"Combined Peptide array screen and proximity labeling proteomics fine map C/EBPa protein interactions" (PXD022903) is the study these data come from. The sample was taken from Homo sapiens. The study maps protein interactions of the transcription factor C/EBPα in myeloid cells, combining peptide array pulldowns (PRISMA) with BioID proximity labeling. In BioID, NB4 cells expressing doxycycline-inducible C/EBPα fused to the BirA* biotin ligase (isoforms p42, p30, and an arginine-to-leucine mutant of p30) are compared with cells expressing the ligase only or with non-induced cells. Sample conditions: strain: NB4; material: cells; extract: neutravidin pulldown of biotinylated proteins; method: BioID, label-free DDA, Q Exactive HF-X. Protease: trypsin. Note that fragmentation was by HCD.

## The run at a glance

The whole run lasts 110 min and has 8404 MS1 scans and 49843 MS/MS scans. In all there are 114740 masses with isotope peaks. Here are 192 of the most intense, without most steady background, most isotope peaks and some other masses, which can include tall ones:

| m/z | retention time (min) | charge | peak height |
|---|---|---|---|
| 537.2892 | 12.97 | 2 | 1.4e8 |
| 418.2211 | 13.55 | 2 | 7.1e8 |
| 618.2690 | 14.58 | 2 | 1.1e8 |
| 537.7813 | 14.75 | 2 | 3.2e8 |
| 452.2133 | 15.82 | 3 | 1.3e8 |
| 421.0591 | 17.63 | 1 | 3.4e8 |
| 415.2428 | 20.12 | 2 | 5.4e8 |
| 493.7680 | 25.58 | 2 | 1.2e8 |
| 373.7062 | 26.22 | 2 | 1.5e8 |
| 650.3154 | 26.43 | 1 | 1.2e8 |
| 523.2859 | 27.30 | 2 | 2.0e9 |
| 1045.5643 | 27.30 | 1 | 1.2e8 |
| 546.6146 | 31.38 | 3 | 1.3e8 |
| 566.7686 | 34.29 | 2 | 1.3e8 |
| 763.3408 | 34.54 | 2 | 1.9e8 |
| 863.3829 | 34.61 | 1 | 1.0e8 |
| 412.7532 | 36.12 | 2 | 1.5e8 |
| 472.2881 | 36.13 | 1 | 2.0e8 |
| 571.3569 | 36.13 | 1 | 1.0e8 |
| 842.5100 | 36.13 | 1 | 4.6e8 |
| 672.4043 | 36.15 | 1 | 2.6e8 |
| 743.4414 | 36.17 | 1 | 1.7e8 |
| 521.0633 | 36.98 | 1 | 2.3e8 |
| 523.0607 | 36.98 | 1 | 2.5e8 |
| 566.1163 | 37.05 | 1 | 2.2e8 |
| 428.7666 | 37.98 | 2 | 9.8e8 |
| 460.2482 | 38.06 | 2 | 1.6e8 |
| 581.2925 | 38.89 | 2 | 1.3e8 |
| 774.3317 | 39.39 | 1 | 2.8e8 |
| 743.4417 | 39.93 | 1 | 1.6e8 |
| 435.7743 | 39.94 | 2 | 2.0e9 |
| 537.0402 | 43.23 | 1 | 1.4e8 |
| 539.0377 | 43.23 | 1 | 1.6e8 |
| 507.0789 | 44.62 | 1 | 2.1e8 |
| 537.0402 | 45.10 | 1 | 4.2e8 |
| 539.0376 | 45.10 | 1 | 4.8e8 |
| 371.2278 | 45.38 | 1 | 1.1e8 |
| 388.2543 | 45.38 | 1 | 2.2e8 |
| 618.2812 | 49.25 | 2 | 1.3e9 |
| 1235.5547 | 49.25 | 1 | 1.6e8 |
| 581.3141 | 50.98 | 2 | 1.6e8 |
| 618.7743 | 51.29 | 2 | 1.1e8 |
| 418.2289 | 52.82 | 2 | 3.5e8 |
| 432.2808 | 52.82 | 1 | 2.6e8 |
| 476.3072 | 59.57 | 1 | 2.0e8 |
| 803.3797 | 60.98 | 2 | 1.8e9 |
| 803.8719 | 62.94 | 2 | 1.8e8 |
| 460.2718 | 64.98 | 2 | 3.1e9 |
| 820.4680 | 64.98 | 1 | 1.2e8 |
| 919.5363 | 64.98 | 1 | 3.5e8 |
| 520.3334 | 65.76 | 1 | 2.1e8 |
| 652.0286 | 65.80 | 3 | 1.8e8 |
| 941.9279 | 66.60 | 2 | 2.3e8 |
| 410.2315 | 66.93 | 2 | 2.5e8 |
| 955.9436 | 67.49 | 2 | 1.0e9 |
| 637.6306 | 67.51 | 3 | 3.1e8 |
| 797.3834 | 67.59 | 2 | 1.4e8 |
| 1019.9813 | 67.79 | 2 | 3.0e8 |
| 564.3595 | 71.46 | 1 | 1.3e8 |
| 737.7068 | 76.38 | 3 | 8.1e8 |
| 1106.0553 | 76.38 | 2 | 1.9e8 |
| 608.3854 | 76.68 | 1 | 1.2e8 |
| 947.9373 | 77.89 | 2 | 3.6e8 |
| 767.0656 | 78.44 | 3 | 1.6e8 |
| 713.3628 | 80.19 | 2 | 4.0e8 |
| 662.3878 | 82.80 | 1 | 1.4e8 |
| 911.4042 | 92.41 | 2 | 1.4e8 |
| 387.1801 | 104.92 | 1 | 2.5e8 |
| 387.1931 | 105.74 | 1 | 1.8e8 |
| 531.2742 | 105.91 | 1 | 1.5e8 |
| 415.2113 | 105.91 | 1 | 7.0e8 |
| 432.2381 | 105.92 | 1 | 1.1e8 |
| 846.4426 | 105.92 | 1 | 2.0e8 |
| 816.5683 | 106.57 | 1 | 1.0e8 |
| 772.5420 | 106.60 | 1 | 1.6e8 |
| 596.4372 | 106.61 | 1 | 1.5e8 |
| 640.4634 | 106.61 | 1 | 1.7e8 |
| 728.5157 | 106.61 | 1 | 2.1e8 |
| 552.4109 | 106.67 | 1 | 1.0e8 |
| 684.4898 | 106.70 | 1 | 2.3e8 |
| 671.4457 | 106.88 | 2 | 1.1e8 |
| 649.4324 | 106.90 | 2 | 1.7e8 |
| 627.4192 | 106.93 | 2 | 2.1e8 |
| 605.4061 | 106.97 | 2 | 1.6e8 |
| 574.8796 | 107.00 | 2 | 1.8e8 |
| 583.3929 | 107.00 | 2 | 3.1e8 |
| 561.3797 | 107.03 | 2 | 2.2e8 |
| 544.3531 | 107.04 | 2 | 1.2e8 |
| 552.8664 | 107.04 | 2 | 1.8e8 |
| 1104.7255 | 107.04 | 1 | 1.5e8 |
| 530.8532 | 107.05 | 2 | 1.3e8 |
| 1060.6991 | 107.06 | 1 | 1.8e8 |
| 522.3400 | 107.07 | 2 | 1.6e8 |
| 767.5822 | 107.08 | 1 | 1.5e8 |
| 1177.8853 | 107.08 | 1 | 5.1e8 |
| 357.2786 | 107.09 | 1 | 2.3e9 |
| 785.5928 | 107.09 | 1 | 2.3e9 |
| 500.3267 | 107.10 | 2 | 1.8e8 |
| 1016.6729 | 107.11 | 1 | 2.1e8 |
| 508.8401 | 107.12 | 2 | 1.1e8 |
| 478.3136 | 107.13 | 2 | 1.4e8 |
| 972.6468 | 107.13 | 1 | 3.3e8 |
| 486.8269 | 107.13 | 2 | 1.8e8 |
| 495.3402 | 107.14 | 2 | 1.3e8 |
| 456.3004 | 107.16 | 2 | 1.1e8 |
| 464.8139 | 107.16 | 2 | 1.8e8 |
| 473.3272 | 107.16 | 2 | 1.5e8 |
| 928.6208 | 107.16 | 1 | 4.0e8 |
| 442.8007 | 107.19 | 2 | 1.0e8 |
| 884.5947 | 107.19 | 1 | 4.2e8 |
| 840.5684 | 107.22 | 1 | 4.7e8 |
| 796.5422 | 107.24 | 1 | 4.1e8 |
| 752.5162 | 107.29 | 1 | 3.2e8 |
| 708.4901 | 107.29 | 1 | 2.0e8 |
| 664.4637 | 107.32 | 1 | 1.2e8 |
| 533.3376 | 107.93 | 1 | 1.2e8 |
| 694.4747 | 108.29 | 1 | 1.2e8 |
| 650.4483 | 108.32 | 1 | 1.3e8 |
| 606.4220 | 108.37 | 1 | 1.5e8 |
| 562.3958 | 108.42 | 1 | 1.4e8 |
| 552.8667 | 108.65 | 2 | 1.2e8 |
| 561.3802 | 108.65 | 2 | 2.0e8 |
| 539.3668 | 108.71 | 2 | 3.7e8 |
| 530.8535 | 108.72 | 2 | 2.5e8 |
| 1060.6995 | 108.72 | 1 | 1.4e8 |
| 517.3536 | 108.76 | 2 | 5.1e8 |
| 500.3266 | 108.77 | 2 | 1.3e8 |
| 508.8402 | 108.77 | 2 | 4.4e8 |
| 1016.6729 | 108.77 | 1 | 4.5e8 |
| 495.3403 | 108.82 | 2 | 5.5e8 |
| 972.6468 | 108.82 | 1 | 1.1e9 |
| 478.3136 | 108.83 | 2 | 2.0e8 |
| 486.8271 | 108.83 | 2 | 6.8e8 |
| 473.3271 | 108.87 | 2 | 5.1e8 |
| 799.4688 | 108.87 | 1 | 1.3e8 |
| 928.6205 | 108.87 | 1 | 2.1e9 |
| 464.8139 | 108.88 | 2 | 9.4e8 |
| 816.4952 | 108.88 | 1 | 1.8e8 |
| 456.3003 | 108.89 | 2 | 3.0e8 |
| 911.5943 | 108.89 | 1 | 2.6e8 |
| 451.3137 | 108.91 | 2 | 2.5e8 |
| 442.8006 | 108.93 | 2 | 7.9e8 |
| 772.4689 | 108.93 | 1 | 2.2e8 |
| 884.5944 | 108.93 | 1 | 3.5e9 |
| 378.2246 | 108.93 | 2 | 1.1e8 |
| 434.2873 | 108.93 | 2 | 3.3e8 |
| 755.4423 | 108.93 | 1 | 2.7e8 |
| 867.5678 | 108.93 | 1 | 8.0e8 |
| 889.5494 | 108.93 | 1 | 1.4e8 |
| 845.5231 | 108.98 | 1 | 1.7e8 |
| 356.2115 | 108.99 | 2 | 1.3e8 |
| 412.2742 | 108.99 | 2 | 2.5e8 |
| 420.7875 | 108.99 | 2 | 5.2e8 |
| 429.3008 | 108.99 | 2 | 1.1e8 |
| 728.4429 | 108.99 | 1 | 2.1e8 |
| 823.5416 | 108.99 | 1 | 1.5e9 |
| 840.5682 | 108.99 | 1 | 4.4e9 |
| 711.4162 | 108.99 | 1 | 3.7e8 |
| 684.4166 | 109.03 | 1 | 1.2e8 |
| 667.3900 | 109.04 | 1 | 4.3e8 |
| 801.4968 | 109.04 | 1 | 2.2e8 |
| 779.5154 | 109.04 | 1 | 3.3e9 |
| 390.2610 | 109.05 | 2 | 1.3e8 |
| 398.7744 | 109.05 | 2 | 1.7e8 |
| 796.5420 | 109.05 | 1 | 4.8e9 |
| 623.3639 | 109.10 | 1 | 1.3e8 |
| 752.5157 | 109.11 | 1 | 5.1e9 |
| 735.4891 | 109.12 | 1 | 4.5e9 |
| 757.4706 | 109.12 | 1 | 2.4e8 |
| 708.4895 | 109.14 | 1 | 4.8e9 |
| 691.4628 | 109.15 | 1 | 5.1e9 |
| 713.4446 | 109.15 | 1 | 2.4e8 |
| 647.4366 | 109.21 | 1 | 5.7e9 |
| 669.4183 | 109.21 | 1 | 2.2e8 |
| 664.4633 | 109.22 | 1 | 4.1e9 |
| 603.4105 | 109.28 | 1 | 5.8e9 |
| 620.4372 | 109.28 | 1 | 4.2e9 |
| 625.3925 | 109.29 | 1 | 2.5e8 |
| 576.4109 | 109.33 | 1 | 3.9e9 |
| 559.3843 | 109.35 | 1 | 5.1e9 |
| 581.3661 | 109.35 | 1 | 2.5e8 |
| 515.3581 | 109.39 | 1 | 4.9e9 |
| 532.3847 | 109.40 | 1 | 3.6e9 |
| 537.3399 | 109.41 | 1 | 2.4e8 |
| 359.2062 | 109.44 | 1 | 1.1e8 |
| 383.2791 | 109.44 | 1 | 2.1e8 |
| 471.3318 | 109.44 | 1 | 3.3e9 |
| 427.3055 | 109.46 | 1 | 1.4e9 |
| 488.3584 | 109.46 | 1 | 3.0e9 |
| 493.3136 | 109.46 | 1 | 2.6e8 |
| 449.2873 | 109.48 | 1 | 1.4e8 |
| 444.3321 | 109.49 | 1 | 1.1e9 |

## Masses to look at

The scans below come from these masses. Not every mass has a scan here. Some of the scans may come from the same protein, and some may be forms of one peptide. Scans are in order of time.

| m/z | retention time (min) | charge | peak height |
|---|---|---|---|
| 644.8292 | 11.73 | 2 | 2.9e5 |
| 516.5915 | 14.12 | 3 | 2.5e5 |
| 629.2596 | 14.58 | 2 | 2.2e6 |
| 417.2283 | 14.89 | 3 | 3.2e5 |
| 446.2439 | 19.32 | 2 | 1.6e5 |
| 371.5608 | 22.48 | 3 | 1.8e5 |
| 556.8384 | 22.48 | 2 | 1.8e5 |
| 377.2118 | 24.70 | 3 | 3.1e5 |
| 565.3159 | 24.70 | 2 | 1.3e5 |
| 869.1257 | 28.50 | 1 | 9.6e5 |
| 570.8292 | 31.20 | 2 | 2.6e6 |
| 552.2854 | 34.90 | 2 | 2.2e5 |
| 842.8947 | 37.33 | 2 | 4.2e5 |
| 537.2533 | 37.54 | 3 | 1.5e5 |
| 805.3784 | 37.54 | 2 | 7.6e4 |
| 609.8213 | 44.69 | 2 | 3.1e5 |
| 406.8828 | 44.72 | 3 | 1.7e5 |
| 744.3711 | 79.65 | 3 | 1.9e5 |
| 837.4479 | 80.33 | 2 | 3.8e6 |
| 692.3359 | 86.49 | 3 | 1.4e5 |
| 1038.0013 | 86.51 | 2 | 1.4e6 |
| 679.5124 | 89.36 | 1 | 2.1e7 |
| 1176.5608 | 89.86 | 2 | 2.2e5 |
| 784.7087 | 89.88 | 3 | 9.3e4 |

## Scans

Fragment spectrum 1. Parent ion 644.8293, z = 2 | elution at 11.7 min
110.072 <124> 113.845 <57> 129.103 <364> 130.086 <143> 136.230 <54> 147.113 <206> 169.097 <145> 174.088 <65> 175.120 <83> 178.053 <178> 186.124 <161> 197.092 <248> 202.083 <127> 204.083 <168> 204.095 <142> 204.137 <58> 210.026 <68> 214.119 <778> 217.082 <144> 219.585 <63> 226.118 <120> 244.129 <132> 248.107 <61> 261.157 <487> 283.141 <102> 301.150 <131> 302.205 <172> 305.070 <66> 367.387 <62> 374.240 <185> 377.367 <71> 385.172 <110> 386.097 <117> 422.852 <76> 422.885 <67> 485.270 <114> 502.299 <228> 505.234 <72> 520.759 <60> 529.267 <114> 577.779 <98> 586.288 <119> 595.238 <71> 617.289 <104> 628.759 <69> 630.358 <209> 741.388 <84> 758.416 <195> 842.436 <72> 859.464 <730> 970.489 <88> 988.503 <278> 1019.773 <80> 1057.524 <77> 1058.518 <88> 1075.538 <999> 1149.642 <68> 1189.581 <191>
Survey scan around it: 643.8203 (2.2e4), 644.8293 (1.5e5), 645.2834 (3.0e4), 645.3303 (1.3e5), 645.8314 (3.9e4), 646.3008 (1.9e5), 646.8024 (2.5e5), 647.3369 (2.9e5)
Proposed sequence: VNSETQQQLNK, almost certain
Interpreted peaks:
y_1+: 147.113
y_2+: 261.157
y_3+: 374.240
y_4+: 502.299
y_5+: 630.358
y_6+: 758.416
y_7+: 859.464
y_8+: 988.503
y_9+: 1075.538
y_10+: 1189.581
b_2+: 214.119
b_3+: 301.150
y_1-H2O+: 129.103
y_1-NH3+: 130.086
y_2-NH3+: 244.129
y_4-NH3+: 485.270
y_6-NH3+: 741.388
y_7-NH3+: 842.436
y_8-H2O+: 970.489
y_9-H2O+: 1057.524
y_9-NH3+: 1058.518
y_9-H2O++: 529.267
y_10-H2O++: 586.288
b_2-NH3+: 197.092
b_3-H2O+: 283.141
a_2+: 186.124
NS-CO internal: 174.088
NS internal: 202.083
SE internal: 217.082

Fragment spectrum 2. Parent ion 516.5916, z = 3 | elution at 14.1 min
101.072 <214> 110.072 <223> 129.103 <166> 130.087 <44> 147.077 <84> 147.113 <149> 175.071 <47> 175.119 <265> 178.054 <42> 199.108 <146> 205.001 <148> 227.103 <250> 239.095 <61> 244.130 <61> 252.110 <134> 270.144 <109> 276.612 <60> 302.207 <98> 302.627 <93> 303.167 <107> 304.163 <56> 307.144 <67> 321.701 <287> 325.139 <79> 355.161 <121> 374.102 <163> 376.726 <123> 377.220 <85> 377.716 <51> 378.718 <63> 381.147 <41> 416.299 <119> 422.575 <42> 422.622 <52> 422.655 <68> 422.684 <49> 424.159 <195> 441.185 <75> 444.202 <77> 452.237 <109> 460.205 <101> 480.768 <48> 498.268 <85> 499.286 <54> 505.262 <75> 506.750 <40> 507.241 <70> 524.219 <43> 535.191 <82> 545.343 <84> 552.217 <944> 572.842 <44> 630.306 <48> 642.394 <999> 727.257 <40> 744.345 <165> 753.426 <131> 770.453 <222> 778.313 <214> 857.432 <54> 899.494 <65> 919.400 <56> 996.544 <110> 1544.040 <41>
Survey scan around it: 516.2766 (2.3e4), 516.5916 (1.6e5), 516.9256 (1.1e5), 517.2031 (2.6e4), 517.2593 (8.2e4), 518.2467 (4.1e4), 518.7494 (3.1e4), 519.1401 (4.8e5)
Proposed sequence: HNGDQPEQPELKR, almost certain
Interpreted peaks:
y_1+: 175.119
y_3+: 416.299
y_4+: 545.343
y_5+: 642.394
y_5++: 321.701
y_6+: 770.453
y_7+: 899.494
y_8+: 996.544
b_2+: 252.110
b_4+: 424.159
b_5+: 552.217
b_5++: 276.612
b_6++: 325.139
b_7+: 778.313
y_6-NH3+: 753.426
y_6-H2O++: 376.726
y_6-NH3++: 377.220
b_5-NH3+: 535.191
b_7-NH3++: 381.147
a_5+: 524.219
PE-CO internal: 199.108
PE internal: 227.103
QPE internal: 355.161
Imm-Q: 101.072
Imm-H: 110.072

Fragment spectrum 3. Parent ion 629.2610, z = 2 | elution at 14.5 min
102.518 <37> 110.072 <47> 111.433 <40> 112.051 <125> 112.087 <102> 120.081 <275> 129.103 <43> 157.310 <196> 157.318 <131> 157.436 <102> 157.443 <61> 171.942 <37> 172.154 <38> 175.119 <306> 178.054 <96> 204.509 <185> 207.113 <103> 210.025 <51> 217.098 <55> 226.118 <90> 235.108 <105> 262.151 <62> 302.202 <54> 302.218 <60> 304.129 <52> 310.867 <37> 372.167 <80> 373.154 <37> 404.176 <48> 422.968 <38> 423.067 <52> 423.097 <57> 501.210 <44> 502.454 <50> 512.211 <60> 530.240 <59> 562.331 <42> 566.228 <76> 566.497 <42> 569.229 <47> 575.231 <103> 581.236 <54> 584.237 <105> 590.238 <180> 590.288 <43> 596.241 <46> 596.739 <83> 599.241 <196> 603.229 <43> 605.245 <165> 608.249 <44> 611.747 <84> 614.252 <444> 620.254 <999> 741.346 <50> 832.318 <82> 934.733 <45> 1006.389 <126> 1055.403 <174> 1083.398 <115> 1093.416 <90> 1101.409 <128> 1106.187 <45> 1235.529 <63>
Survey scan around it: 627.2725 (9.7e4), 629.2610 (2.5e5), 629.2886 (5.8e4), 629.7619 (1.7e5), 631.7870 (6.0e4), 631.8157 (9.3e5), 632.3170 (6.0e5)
Proposed sequence: unidentified

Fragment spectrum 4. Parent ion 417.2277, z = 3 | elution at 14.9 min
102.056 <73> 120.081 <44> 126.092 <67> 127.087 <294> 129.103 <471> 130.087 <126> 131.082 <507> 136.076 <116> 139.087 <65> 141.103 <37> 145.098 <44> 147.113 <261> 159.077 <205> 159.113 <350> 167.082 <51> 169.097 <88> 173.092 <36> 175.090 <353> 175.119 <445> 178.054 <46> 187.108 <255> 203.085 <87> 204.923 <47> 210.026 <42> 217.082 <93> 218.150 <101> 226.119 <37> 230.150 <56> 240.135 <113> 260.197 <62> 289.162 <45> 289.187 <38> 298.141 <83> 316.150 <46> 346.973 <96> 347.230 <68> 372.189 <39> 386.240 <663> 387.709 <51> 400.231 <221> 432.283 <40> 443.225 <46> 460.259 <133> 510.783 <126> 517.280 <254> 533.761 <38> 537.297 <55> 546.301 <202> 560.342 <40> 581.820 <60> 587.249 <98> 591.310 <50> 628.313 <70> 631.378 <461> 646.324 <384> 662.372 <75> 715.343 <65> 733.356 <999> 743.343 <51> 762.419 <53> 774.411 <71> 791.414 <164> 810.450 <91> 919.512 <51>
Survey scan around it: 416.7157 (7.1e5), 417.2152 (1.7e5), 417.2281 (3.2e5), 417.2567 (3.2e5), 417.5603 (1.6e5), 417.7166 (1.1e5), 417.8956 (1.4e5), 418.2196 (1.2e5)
Proposed sequence: SAATKEESVSLK, almost certain
Interpreted peaks:
y_1+: 147.113
y_2+: 260.197
y_3+: 347.230
y_6+: 662.372
y_7+: 791.414
y_8+: 919.512
y_8++: 460.259
y_9++: 510.783
y_10++: 546.301
y_11++: 581.820
b_2+: 159.077
y_1-H2O+: 129.103
y_1-NH3+: 130.087
y_10-H2O++: 537.297
a_2+: 131.082
ESV-H2O internal: 298.141
ESV internal: 316.150
Imm-E: 102.056

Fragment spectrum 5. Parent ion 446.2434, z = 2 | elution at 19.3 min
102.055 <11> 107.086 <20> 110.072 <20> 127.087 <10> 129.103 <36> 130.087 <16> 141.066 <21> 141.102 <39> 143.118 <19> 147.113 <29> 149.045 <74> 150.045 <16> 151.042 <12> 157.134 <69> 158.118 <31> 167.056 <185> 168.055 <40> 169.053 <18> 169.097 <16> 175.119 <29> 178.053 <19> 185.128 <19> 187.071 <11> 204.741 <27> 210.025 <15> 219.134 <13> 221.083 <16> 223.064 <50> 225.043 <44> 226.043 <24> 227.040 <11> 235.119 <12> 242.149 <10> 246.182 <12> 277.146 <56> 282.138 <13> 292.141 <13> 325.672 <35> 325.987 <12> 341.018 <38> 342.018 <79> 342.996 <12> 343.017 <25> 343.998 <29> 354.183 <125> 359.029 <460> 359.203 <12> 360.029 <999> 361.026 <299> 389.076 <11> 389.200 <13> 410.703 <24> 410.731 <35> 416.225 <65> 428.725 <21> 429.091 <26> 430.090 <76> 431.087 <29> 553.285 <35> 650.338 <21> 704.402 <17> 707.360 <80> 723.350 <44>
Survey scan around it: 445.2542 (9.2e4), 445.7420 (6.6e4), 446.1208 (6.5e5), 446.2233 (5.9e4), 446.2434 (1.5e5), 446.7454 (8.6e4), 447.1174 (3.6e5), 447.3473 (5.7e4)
Proposed sequence: ALGPHGPSR, almost certain
Interpreted peaks:
y_1+: 175.119
y_3+: 359.203
y_4+: 416.225
y_5+: 553.285
y_5++: 277.146
y_6+: 650.338
y_6++: 325.672
y_7+: 707.360
y_7++: 354.183
b_2+: 185.128
b_3+: 242.149
a_2+: 157.134
Imm-H: 110.072

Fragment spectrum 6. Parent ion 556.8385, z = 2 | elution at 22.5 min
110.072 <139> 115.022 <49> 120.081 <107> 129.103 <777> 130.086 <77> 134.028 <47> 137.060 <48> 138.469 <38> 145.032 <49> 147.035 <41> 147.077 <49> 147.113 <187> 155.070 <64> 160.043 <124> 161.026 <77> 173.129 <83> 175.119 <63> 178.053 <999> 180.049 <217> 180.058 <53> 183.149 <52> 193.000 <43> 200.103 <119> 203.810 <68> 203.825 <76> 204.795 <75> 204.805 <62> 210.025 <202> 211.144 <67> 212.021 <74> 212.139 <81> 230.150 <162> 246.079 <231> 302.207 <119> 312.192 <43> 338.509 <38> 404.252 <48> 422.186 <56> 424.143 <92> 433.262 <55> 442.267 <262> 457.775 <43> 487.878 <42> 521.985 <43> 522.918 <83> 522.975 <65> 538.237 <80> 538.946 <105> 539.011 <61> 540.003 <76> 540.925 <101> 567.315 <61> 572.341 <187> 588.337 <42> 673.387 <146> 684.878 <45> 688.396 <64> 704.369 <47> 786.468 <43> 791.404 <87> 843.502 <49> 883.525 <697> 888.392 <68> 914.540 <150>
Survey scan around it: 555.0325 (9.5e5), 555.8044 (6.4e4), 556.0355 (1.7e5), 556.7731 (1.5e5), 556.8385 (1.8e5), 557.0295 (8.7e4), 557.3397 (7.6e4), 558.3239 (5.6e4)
Proposed sequence: TKPLTPSIGAK, almost certain
Interpreted peaks:
y_1+: 147.113
y_6+: 572.341
y_7+: 673.387
y_8+: 786.468
y_9+: 883.525
y_9++: 442.267
b_2+: 230.150
y_1-H2O+: 129.103
y_1-NH3+: 130.086
y_9-H2O++: 433.262
b_2-H2O+: 212.139
PLT internal: 312.192

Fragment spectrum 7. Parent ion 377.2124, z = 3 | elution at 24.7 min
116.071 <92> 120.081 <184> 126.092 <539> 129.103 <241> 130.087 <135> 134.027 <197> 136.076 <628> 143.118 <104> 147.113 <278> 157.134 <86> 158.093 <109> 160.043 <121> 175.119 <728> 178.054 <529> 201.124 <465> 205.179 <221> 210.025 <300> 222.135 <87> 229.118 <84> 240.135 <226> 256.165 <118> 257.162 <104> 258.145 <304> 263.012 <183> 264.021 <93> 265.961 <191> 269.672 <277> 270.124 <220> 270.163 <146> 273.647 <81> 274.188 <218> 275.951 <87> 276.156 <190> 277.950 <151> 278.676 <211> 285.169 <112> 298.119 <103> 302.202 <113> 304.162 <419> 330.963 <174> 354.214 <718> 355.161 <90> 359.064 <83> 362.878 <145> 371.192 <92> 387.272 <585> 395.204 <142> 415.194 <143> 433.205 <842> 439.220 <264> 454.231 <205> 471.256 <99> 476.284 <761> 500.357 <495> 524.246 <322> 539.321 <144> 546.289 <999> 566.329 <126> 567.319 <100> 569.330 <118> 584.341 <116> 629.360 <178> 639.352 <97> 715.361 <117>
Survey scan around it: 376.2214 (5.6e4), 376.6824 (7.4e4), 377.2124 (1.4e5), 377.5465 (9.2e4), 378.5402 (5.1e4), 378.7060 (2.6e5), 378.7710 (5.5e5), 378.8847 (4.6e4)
Proposed sequence: QKDVLLEER, almost certain
Interpreted peaks:
y_1+: 175.119
y_2+: 304.162
y_3+: 433.205
y_4+: 546.289
y_4++: 273.647
b_2+: 257.162
b_4+: 471.256
b_5+: 584.341
y_1-NH3+: 158.093
y_3-H2O+: 415.194
b_2-NH3+: 240.135
b_3-NH3+: 355.161
b_4-NH3+: 454.231
b_5-H2O+: 566.329
b_5-NH3+: 567.319

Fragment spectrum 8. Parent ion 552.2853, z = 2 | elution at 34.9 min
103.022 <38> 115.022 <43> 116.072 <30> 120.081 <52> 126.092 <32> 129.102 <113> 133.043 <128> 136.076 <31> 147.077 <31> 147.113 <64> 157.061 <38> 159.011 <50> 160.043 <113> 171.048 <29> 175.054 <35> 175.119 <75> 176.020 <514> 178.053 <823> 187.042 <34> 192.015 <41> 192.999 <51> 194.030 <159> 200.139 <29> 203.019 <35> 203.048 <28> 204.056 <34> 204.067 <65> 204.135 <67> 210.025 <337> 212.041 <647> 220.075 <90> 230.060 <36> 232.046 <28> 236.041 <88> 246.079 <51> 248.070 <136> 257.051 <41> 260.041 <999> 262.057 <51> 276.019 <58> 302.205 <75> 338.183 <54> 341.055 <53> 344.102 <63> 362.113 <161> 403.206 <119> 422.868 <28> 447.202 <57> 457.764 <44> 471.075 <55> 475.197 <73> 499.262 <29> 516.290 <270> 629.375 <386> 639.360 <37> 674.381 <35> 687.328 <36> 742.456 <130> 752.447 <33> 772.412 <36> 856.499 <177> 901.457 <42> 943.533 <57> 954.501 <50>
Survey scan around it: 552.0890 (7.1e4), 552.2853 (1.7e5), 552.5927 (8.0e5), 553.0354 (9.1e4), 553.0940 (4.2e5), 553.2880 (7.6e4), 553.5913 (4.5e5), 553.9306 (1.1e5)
Proposed sequence: C(cam)SNILLNNR, almost certain
Interpreted peaks:
y_1+: 175.119
y_3+: 403.206
y_4+: 516.290
y_5+: 629.375
y_6+: 742.456
y_7+: 856.499
y_8+: 943.533
b_2+: 248.070
b_3+: 362.113
b_4+: 475.197
y_4-NH3+: 499.262
b_2-H2O+: 230.060
b_3-H2O+: 344.102
a_1+: 133.043
a_2+: 220.075
a_4+: 447.202

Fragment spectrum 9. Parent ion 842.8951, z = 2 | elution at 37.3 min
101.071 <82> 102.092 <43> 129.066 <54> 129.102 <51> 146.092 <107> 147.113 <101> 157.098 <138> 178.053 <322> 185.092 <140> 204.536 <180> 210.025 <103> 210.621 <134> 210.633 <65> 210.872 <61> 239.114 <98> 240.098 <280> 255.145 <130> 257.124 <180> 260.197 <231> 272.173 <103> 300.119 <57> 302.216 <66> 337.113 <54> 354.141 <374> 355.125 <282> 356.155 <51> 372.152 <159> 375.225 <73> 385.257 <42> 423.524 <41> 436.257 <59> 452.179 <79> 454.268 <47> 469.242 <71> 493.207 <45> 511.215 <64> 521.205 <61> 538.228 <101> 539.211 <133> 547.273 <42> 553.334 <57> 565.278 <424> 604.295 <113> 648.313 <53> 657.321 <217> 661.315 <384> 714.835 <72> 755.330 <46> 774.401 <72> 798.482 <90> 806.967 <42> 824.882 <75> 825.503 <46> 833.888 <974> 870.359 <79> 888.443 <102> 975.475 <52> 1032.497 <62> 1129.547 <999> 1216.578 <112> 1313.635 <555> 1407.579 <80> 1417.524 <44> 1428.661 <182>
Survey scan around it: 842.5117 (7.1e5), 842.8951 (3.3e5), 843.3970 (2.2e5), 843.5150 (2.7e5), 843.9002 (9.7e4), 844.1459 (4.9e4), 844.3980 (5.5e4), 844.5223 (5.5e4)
Proposed sequence: QQDPSPGSNLGGGDDLK, almost certain
Interpreted peaks:
y_1+: 147.113
y_2+: 260.197
y_3+: 375.225
y_5+: 547.273
y_6+: 604.295
y_7+: 661.315
y_8+: 774.401
y_9+: 888.443
y_10+: 975.475
y_11+: 1032.497
y_12+: 1129.547
y_12++: 565.278
y_13+: 1216.578
y_14+: 1313.635
y_14++: 657.321
y_15+: 1428.661
y_15++: 714.835
b_2+: 257.124
b_3+: 372.152
y_1-H2O+: 129.102
y_14-H2O++: 648.313
b_2-H2O+: 239.114
b_2-NH3+: 240.098
b_3-H2O+: 354.141
b_3-NH3+: 355.125
b_4-NH3+: 452.179
b_5-H2O+: 538.228
b_5-NH3+: 539.211
b_15-H2O+: 1407.579
a_1+: 101.071
precursor-H2O++: 833.888
PS-CO internal: 157.098
PS internal: 185.092
DPS internal: 300.119
PGSN internal: 356.155
PGSNL internal: 469.242

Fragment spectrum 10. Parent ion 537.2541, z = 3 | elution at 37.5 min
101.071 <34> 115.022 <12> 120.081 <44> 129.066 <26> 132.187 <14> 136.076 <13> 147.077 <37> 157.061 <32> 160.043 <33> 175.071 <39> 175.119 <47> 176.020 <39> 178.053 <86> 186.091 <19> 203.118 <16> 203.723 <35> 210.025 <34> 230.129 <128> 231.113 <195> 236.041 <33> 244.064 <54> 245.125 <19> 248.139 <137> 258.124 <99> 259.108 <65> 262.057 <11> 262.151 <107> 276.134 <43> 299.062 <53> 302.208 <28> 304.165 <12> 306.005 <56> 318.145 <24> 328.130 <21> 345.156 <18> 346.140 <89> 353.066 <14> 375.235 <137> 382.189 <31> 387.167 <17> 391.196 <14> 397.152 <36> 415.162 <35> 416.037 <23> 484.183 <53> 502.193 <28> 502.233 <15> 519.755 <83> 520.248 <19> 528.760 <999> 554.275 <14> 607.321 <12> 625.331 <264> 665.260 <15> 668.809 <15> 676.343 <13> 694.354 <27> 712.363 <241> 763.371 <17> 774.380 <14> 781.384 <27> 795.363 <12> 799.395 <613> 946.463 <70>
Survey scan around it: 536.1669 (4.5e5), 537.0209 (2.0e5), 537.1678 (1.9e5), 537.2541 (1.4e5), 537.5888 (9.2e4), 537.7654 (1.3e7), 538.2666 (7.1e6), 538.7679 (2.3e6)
Proposed sequence: MSC(cam)RQFSSSYLSR picked at isotope +1, highly likely
Interpreted peaks:
y_1+: 175.119
y_2+: 262.151
y_3+: 375.235
y_5+: 625.331
y_6+: 712.363
y_7+: 799.395
y_8+: 946.463
y_2-NH3+: 245.125
y_5-H2O+: 607.321
y_5-H2O++: 304.165
y_6-H2O+: 694.354
y_7-H2O+: 781.384
y_7-H2O++: 391.196
y_9-H2O++: 528.760
SS-CO internal: 147.077
SS-H2O internal: 157.061
SS internal: 175.071
QF-CO internal: 248.139
QF internal: 276.134
Imm-Q: 101.071
Imm-F: 120.081
Imm-Y: 136.076

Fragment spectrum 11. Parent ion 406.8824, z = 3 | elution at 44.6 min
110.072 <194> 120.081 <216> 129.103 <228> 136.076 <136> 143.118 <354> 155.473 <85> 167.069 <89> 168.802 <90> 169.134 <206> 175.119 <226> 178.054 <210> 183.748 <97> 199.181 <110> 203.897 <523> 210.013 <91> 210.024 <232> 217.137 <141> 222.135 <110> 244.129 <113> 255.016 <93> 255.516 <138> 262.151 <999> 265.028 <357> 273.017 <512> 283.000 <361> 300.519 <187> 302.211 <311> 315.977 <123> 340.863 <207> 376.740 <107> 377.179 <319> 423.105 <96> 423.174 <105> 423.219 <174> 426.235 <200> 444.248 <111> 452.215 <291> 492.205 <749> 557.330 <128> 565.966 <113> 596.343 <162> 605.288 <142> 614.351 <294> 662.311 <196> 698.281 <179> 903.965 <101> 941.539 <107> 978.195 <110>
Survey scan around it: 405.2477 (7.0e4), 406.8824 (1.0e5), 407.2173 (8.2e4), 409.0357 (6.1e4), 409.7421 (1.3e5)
Proposed sequence: KDLSLGLDDSR, almost certain
Interpreted peaks:
y_1+: 175.119
y_2+: 262.151
y_3+: 377.179
y_4+: 492.205
y_5+: 605.288
y_6+: 662.311
b_2+: 244.129
b_4+: 444.248
b_5+: 557.330
b_6+: 614.351
b_4-H2O+: 426.235
b_6-H2O+: 596.343

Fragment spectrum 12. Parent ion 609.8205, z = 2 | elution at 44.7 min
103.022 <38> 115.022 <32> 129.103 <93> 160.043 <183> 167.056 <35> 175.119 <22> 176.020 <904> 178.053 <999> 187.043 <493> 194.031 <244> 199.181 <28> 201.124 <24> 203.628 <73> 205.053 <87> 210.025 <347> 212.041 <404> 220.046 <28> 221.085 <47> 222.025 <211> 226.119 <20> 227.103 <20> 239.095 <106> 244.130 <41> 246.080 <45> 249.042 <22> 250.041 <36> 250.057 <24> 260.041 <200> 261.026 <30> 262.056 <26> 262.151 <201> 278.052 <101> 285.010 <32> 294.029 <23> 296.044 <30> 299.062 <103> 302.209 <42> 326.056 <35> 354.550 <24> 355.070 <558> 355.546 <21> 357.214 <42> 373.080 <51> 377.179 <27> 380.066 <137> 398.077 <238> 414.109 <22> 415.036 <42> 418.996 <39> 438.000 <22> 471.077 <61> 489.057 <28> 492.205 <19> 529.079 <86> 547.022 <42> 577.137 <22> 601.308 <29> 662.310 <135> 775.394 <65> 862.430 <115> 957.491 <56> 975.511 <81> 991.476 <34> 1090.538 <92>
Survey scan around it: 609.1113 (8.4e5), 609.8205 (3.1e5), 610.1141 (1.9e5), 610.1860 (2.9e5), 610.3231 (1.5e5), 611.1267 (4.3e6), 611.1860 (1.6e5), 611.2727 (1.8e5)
The same neutral mass as scan 11, at another charge and at about the same time. The peaks in common include scan 11's b_2+, y_1+, y_2+, y_3+, y_4+ and y_6+.
Proposed sequence: KDLSLGLDDSR, highly likely
Interpreted peaks:
y_1+: 175.119
y_2+: 262.151
y_3+: 377.179
y_4+: 492.205
y_6+: 662.310
y_7+: 775.394
y_8+: 862.430
y_9+: 975.511
y_10+: 1090.538
b_2+: 244.130
b_3+: 357.214
b_9+: 957.491
b_2-H2O+: 226.119
b_2-NH3+: 227.103
precursor-NH3++: 601.308

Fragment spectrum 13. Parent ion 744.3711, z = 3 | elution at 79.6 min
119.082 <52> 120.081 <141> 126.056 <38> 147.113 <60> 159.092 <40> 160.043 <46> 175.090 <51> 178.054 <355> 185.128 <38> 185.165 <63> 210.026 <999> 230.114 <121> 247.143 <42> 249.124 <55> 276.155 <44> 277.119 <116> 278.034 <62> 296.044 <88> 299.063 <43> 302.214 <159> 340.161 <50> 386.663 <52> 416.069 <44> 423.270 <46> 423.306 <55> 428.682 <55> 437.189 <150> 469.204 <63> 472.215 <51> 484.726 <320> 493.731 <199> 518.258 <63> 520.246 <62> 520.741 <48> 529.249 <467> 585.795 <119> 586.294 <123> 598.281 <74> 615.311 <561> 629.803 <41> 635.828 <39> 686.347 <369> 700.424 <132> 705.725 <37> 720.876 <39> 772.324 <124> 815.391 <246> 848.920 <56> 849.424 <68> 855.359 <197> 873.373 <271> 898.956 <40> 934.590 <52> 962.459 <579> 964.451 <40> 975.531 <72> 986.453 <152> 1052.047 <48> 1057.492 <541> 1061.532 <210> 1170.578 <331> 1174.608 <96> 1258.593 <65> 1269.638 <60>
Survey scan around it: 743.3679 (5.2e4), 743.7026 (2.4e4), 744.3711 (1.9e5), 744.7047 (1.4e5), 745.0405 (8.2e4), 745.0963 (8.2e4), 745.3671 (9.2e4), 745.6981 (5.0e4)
Proposed sequence: RAEDNADTLALVFEAPNQEK, almost certain
Interpreted peaks:
y_1+: 147.113
y_2+: 276.155
y_4+: 518.258
y_5+: 615.311
y_6+: 686.347
y_7+: 815.391
y_8+: 962.459
y_9+: 1061.532
y_10+: 1174.608
b_4+: 472.215
b_7+: 772.324
b_7++: 386.663
b_8+: 873.373
b_8++: 437.189
b_9+: 986.453
b_9++: 493.731
b_10+: 1057.492
b_10++: 529.249
b_11+: 1170.578
b_11++: 585.795
b_12+: 1269.638
y_5-NH3+: 598.281
b_3-NH3+: 340.161
b_8-H2O+: 855.359
b_9-H2O++: 484.726
b_10-H2O++: 520.246
b_10-NH3++: 520.741
b_16-NH3++: 848.920
LA internal: 185.128
VF internal: 247.143
FE-CO internal: 249.124
FE internal: 277.119
PNQE internal: 469.204
Imm-F: 120.081
b_11++ M+1: 586.294
b_16-NH3++ M+1: 849.424

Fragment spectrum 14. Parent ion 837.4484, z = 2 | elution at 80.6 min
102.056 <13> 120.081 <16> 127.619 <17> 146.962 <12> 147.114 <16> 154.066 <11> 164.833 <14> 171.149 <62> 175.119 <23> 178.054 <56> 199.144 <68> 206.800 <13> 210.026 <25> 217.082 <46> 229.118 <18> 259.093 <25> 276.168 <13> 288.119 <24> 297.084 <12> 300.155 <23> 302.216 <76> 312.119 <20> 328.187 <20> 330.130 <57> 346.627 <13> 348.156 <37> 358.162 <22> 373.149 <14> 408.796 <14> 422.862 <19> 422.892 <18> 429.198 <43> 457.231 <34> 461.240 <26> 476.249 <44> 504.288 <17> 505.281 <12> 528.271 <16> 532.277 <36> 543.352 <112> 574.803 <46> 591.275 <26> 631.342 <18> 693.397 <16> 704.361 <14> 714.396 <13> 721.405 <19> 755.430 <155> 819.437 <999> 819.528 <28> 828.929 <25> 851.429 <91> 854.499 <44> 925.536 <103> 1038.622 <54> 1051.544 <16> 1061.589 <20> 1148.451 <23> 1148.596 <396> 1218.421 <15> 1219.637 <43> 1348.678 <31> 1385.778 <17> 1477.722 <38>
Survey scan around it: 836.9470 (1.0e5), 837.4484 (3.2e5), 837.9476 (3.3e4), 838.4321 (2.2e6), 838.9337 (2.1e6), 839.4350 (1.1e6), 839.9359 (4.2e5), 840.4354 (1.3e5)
Proposed sequence: no peptide assigned
A peptide near this m/z would explain some peaks: VVEEAPSIFLDAETR (2+, m/z 838.43): y_1+ 175.119, b_2+ 199.144, y_2+ 276.168, b_3+ 328.187, b_4+ 457.231, y_4+ 476.249, y_5+ 591.275, y_6+ 704.361, y_7+ 851.429, y_9+ 1051.544, y_10+ 1148.596, y_11+ 1219.637, y_12+ 1348.678, y_13+ 1477.722

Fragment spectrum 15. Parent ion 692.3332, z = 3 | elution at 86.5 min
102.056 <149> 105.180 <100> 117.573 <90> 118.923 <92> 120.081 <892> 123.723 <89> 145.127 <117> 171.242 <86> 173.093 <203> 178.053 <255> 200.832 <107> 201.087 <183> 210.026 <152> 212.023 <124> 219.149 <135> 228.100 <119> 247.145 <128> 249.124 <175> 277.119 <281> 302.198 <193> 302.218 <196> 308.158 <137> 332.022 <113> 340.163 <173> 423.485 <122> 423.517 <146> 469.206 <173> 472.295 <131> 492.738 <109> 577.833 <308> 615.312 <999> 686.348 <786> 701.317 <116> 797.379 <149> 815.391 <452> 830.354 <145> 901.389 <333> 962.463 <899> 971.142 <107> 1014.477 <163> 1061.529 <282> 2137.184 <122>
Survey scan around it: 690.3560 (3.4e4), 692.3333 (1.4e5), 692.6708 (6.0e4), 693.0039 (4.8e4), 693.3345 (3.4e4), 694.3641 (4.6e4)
Relative to scan 13, this peptide measures about 156.11 Da lighter. Recurring here: that scan's y_5+, y_6+, y_7+, y_8+ and y_9+. Shifted by that mass: scan 13's b_9+ to 830.354 (b_8+ here), b_10+ to 901.389 (b_9+ here), b_11+ to 1014.477 (b_10+ here).
Proposed sequence: AEDNADTLALVFEAPNQEK, highly likely
Interpreted peaks:
y_5+: 615.312
y_5++: 308.158
y_6+: 686.348
y_7+: 815.391
y_8+: 962.463
y_9+: 1061.529
b_2+: 201.087
b_8+: 830.354
b_9+: 901.389
b_10+: 1014.477
y_7-H2O+: 797.379
a_2+: 173.093
VF-CO internal: 219.149
VF internal: 247.145
FE-CO internal: 249.124
FE internal: 277.119
PNQ internal: 340.163
PNQE internal: 469.206
Imm-E: 102.056
Imm-F: 120.081

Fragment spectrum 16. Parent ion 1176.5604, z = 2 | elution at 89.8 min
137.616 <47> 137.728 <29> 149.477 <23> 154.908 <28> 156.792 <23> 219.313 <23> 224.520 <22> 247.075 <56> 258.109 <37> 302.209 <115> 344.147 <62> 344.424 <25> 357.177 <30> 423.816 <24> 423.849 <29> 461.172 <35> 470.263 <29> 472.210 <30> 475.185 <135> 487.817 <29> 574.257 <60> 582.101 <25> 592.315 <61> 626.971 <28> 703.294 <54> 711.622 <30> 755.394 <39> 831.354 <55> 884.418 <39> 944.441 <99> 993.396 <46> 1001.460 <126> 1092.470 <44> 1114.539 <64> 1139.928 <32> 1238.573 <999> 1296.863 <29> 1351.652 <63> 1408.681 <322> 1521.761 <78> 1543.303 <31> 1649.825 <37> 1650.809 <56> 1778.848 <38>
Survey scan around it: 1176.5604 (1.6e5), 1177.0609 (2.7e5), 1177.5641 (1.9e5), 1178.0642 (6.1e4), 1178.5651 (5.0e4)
Proposed sequence: MDLDVEQLGIPEQEYSC(cam)VVK, almost certain
Interpreted peaks:
y_5+: 592.315
y_7+: 884.418
y_10+: 1238.573
y_11+: 1351.652
y_12+: 1408.681
y_13+: 1521.761
y_14+: 1649.825
y_15+: 1778.848
b_2+: 247.075
b_4+: 475.185
b_5+: 574.257
b_6+: 703.294
b_7+: 831.354
b_8+: 944.441
b_9+: 1001.460
b_10+: 1114.539
EQ internal: 258.109
DLD internal: 344.147
VEQ internal: 357.177
VEQL internal: 470.263

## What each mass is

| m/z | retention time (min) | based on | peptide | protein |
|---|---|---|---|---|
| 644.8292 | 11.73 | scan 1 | VNSETQQQLNK | CDK13 |
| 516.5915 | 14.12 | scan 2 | HNGDQPEQPELKR | FOXK2 |
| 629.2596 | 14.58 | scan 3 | not assigned | - |
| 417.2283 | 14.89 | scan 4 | SAATKEESVSLK | CDK13 |
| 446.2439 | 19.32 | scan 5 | ALGPHGPSR | RAVER1 |
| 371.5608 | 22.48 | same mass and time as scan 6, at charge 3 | TKPLTPSIGAK | CDK13 |
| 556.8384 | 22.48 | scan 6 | TKPLTPSIGAK | CDK13 |
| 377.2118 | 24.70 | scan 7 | QKDVLLEER | CDK13 |
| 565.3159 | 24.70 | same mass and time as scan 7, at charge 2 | QKDVLLEER | CDK13 |
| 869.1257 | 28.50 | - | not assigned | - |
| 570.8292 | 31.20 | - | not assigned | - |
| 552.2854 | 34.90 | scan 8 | C(cam)SNILLNNR | CDK13 |
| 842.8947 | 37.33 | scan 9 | QQDPSPGSNLGGGDDLK | CBFB |
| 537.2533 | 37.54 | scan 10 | MSC(cam)RQFSSSYLSR picked at isotope +1 | KRT9 (or a close relative), a contaminant |
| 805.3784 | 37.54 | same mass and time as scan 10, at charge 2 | MSC(cam)RQFSSSYLSR picked at isotope +1 | KRT9 (or a close relative), a contaminant |
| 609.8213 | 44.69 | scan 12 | KDLSLGLDDSR | CDK13 |
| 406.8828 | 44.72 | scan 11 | KDLSLGLDDSR | CDK13 |
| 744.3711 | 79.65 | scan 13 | RAEDNADTLALVFEAPNQEK | PCNA |
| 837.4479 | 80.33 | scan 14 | not assigned | - |
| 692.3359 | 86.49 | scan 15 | AEDNADTLALVFEAPNQEK | PCNA |
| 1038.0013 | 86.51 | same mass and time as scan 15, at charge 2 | AEDNADTLALVFEAPNQEK | PCNA |
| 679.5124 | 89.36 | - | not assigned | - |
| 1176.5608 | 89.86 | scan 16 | MDLDVEQLGIPEQEYSC(cam)VVK | PCNA |
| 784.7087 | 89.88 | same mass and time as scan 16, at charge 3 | MDLDVEQLGIPEQEYSC(cam)VVK | PCNA |

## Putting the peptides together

- Scans 1, 4, 6, 7, 8, 11 and 12: 6 peptides of Cyclin-dependent kinase 13 (CDK13, Q14004). These scans cover residues 570-581, 584-594, 840-848, 1045-1055, 1118-1128 and 1198-1206 of its 1512 residues.
- Scans 13, 15 and 16: 3 peptides of Proliferating cell nuclear antigen (PCNA, P12004). These scans cover residues 91-110 and 119-138 of its 261 residues.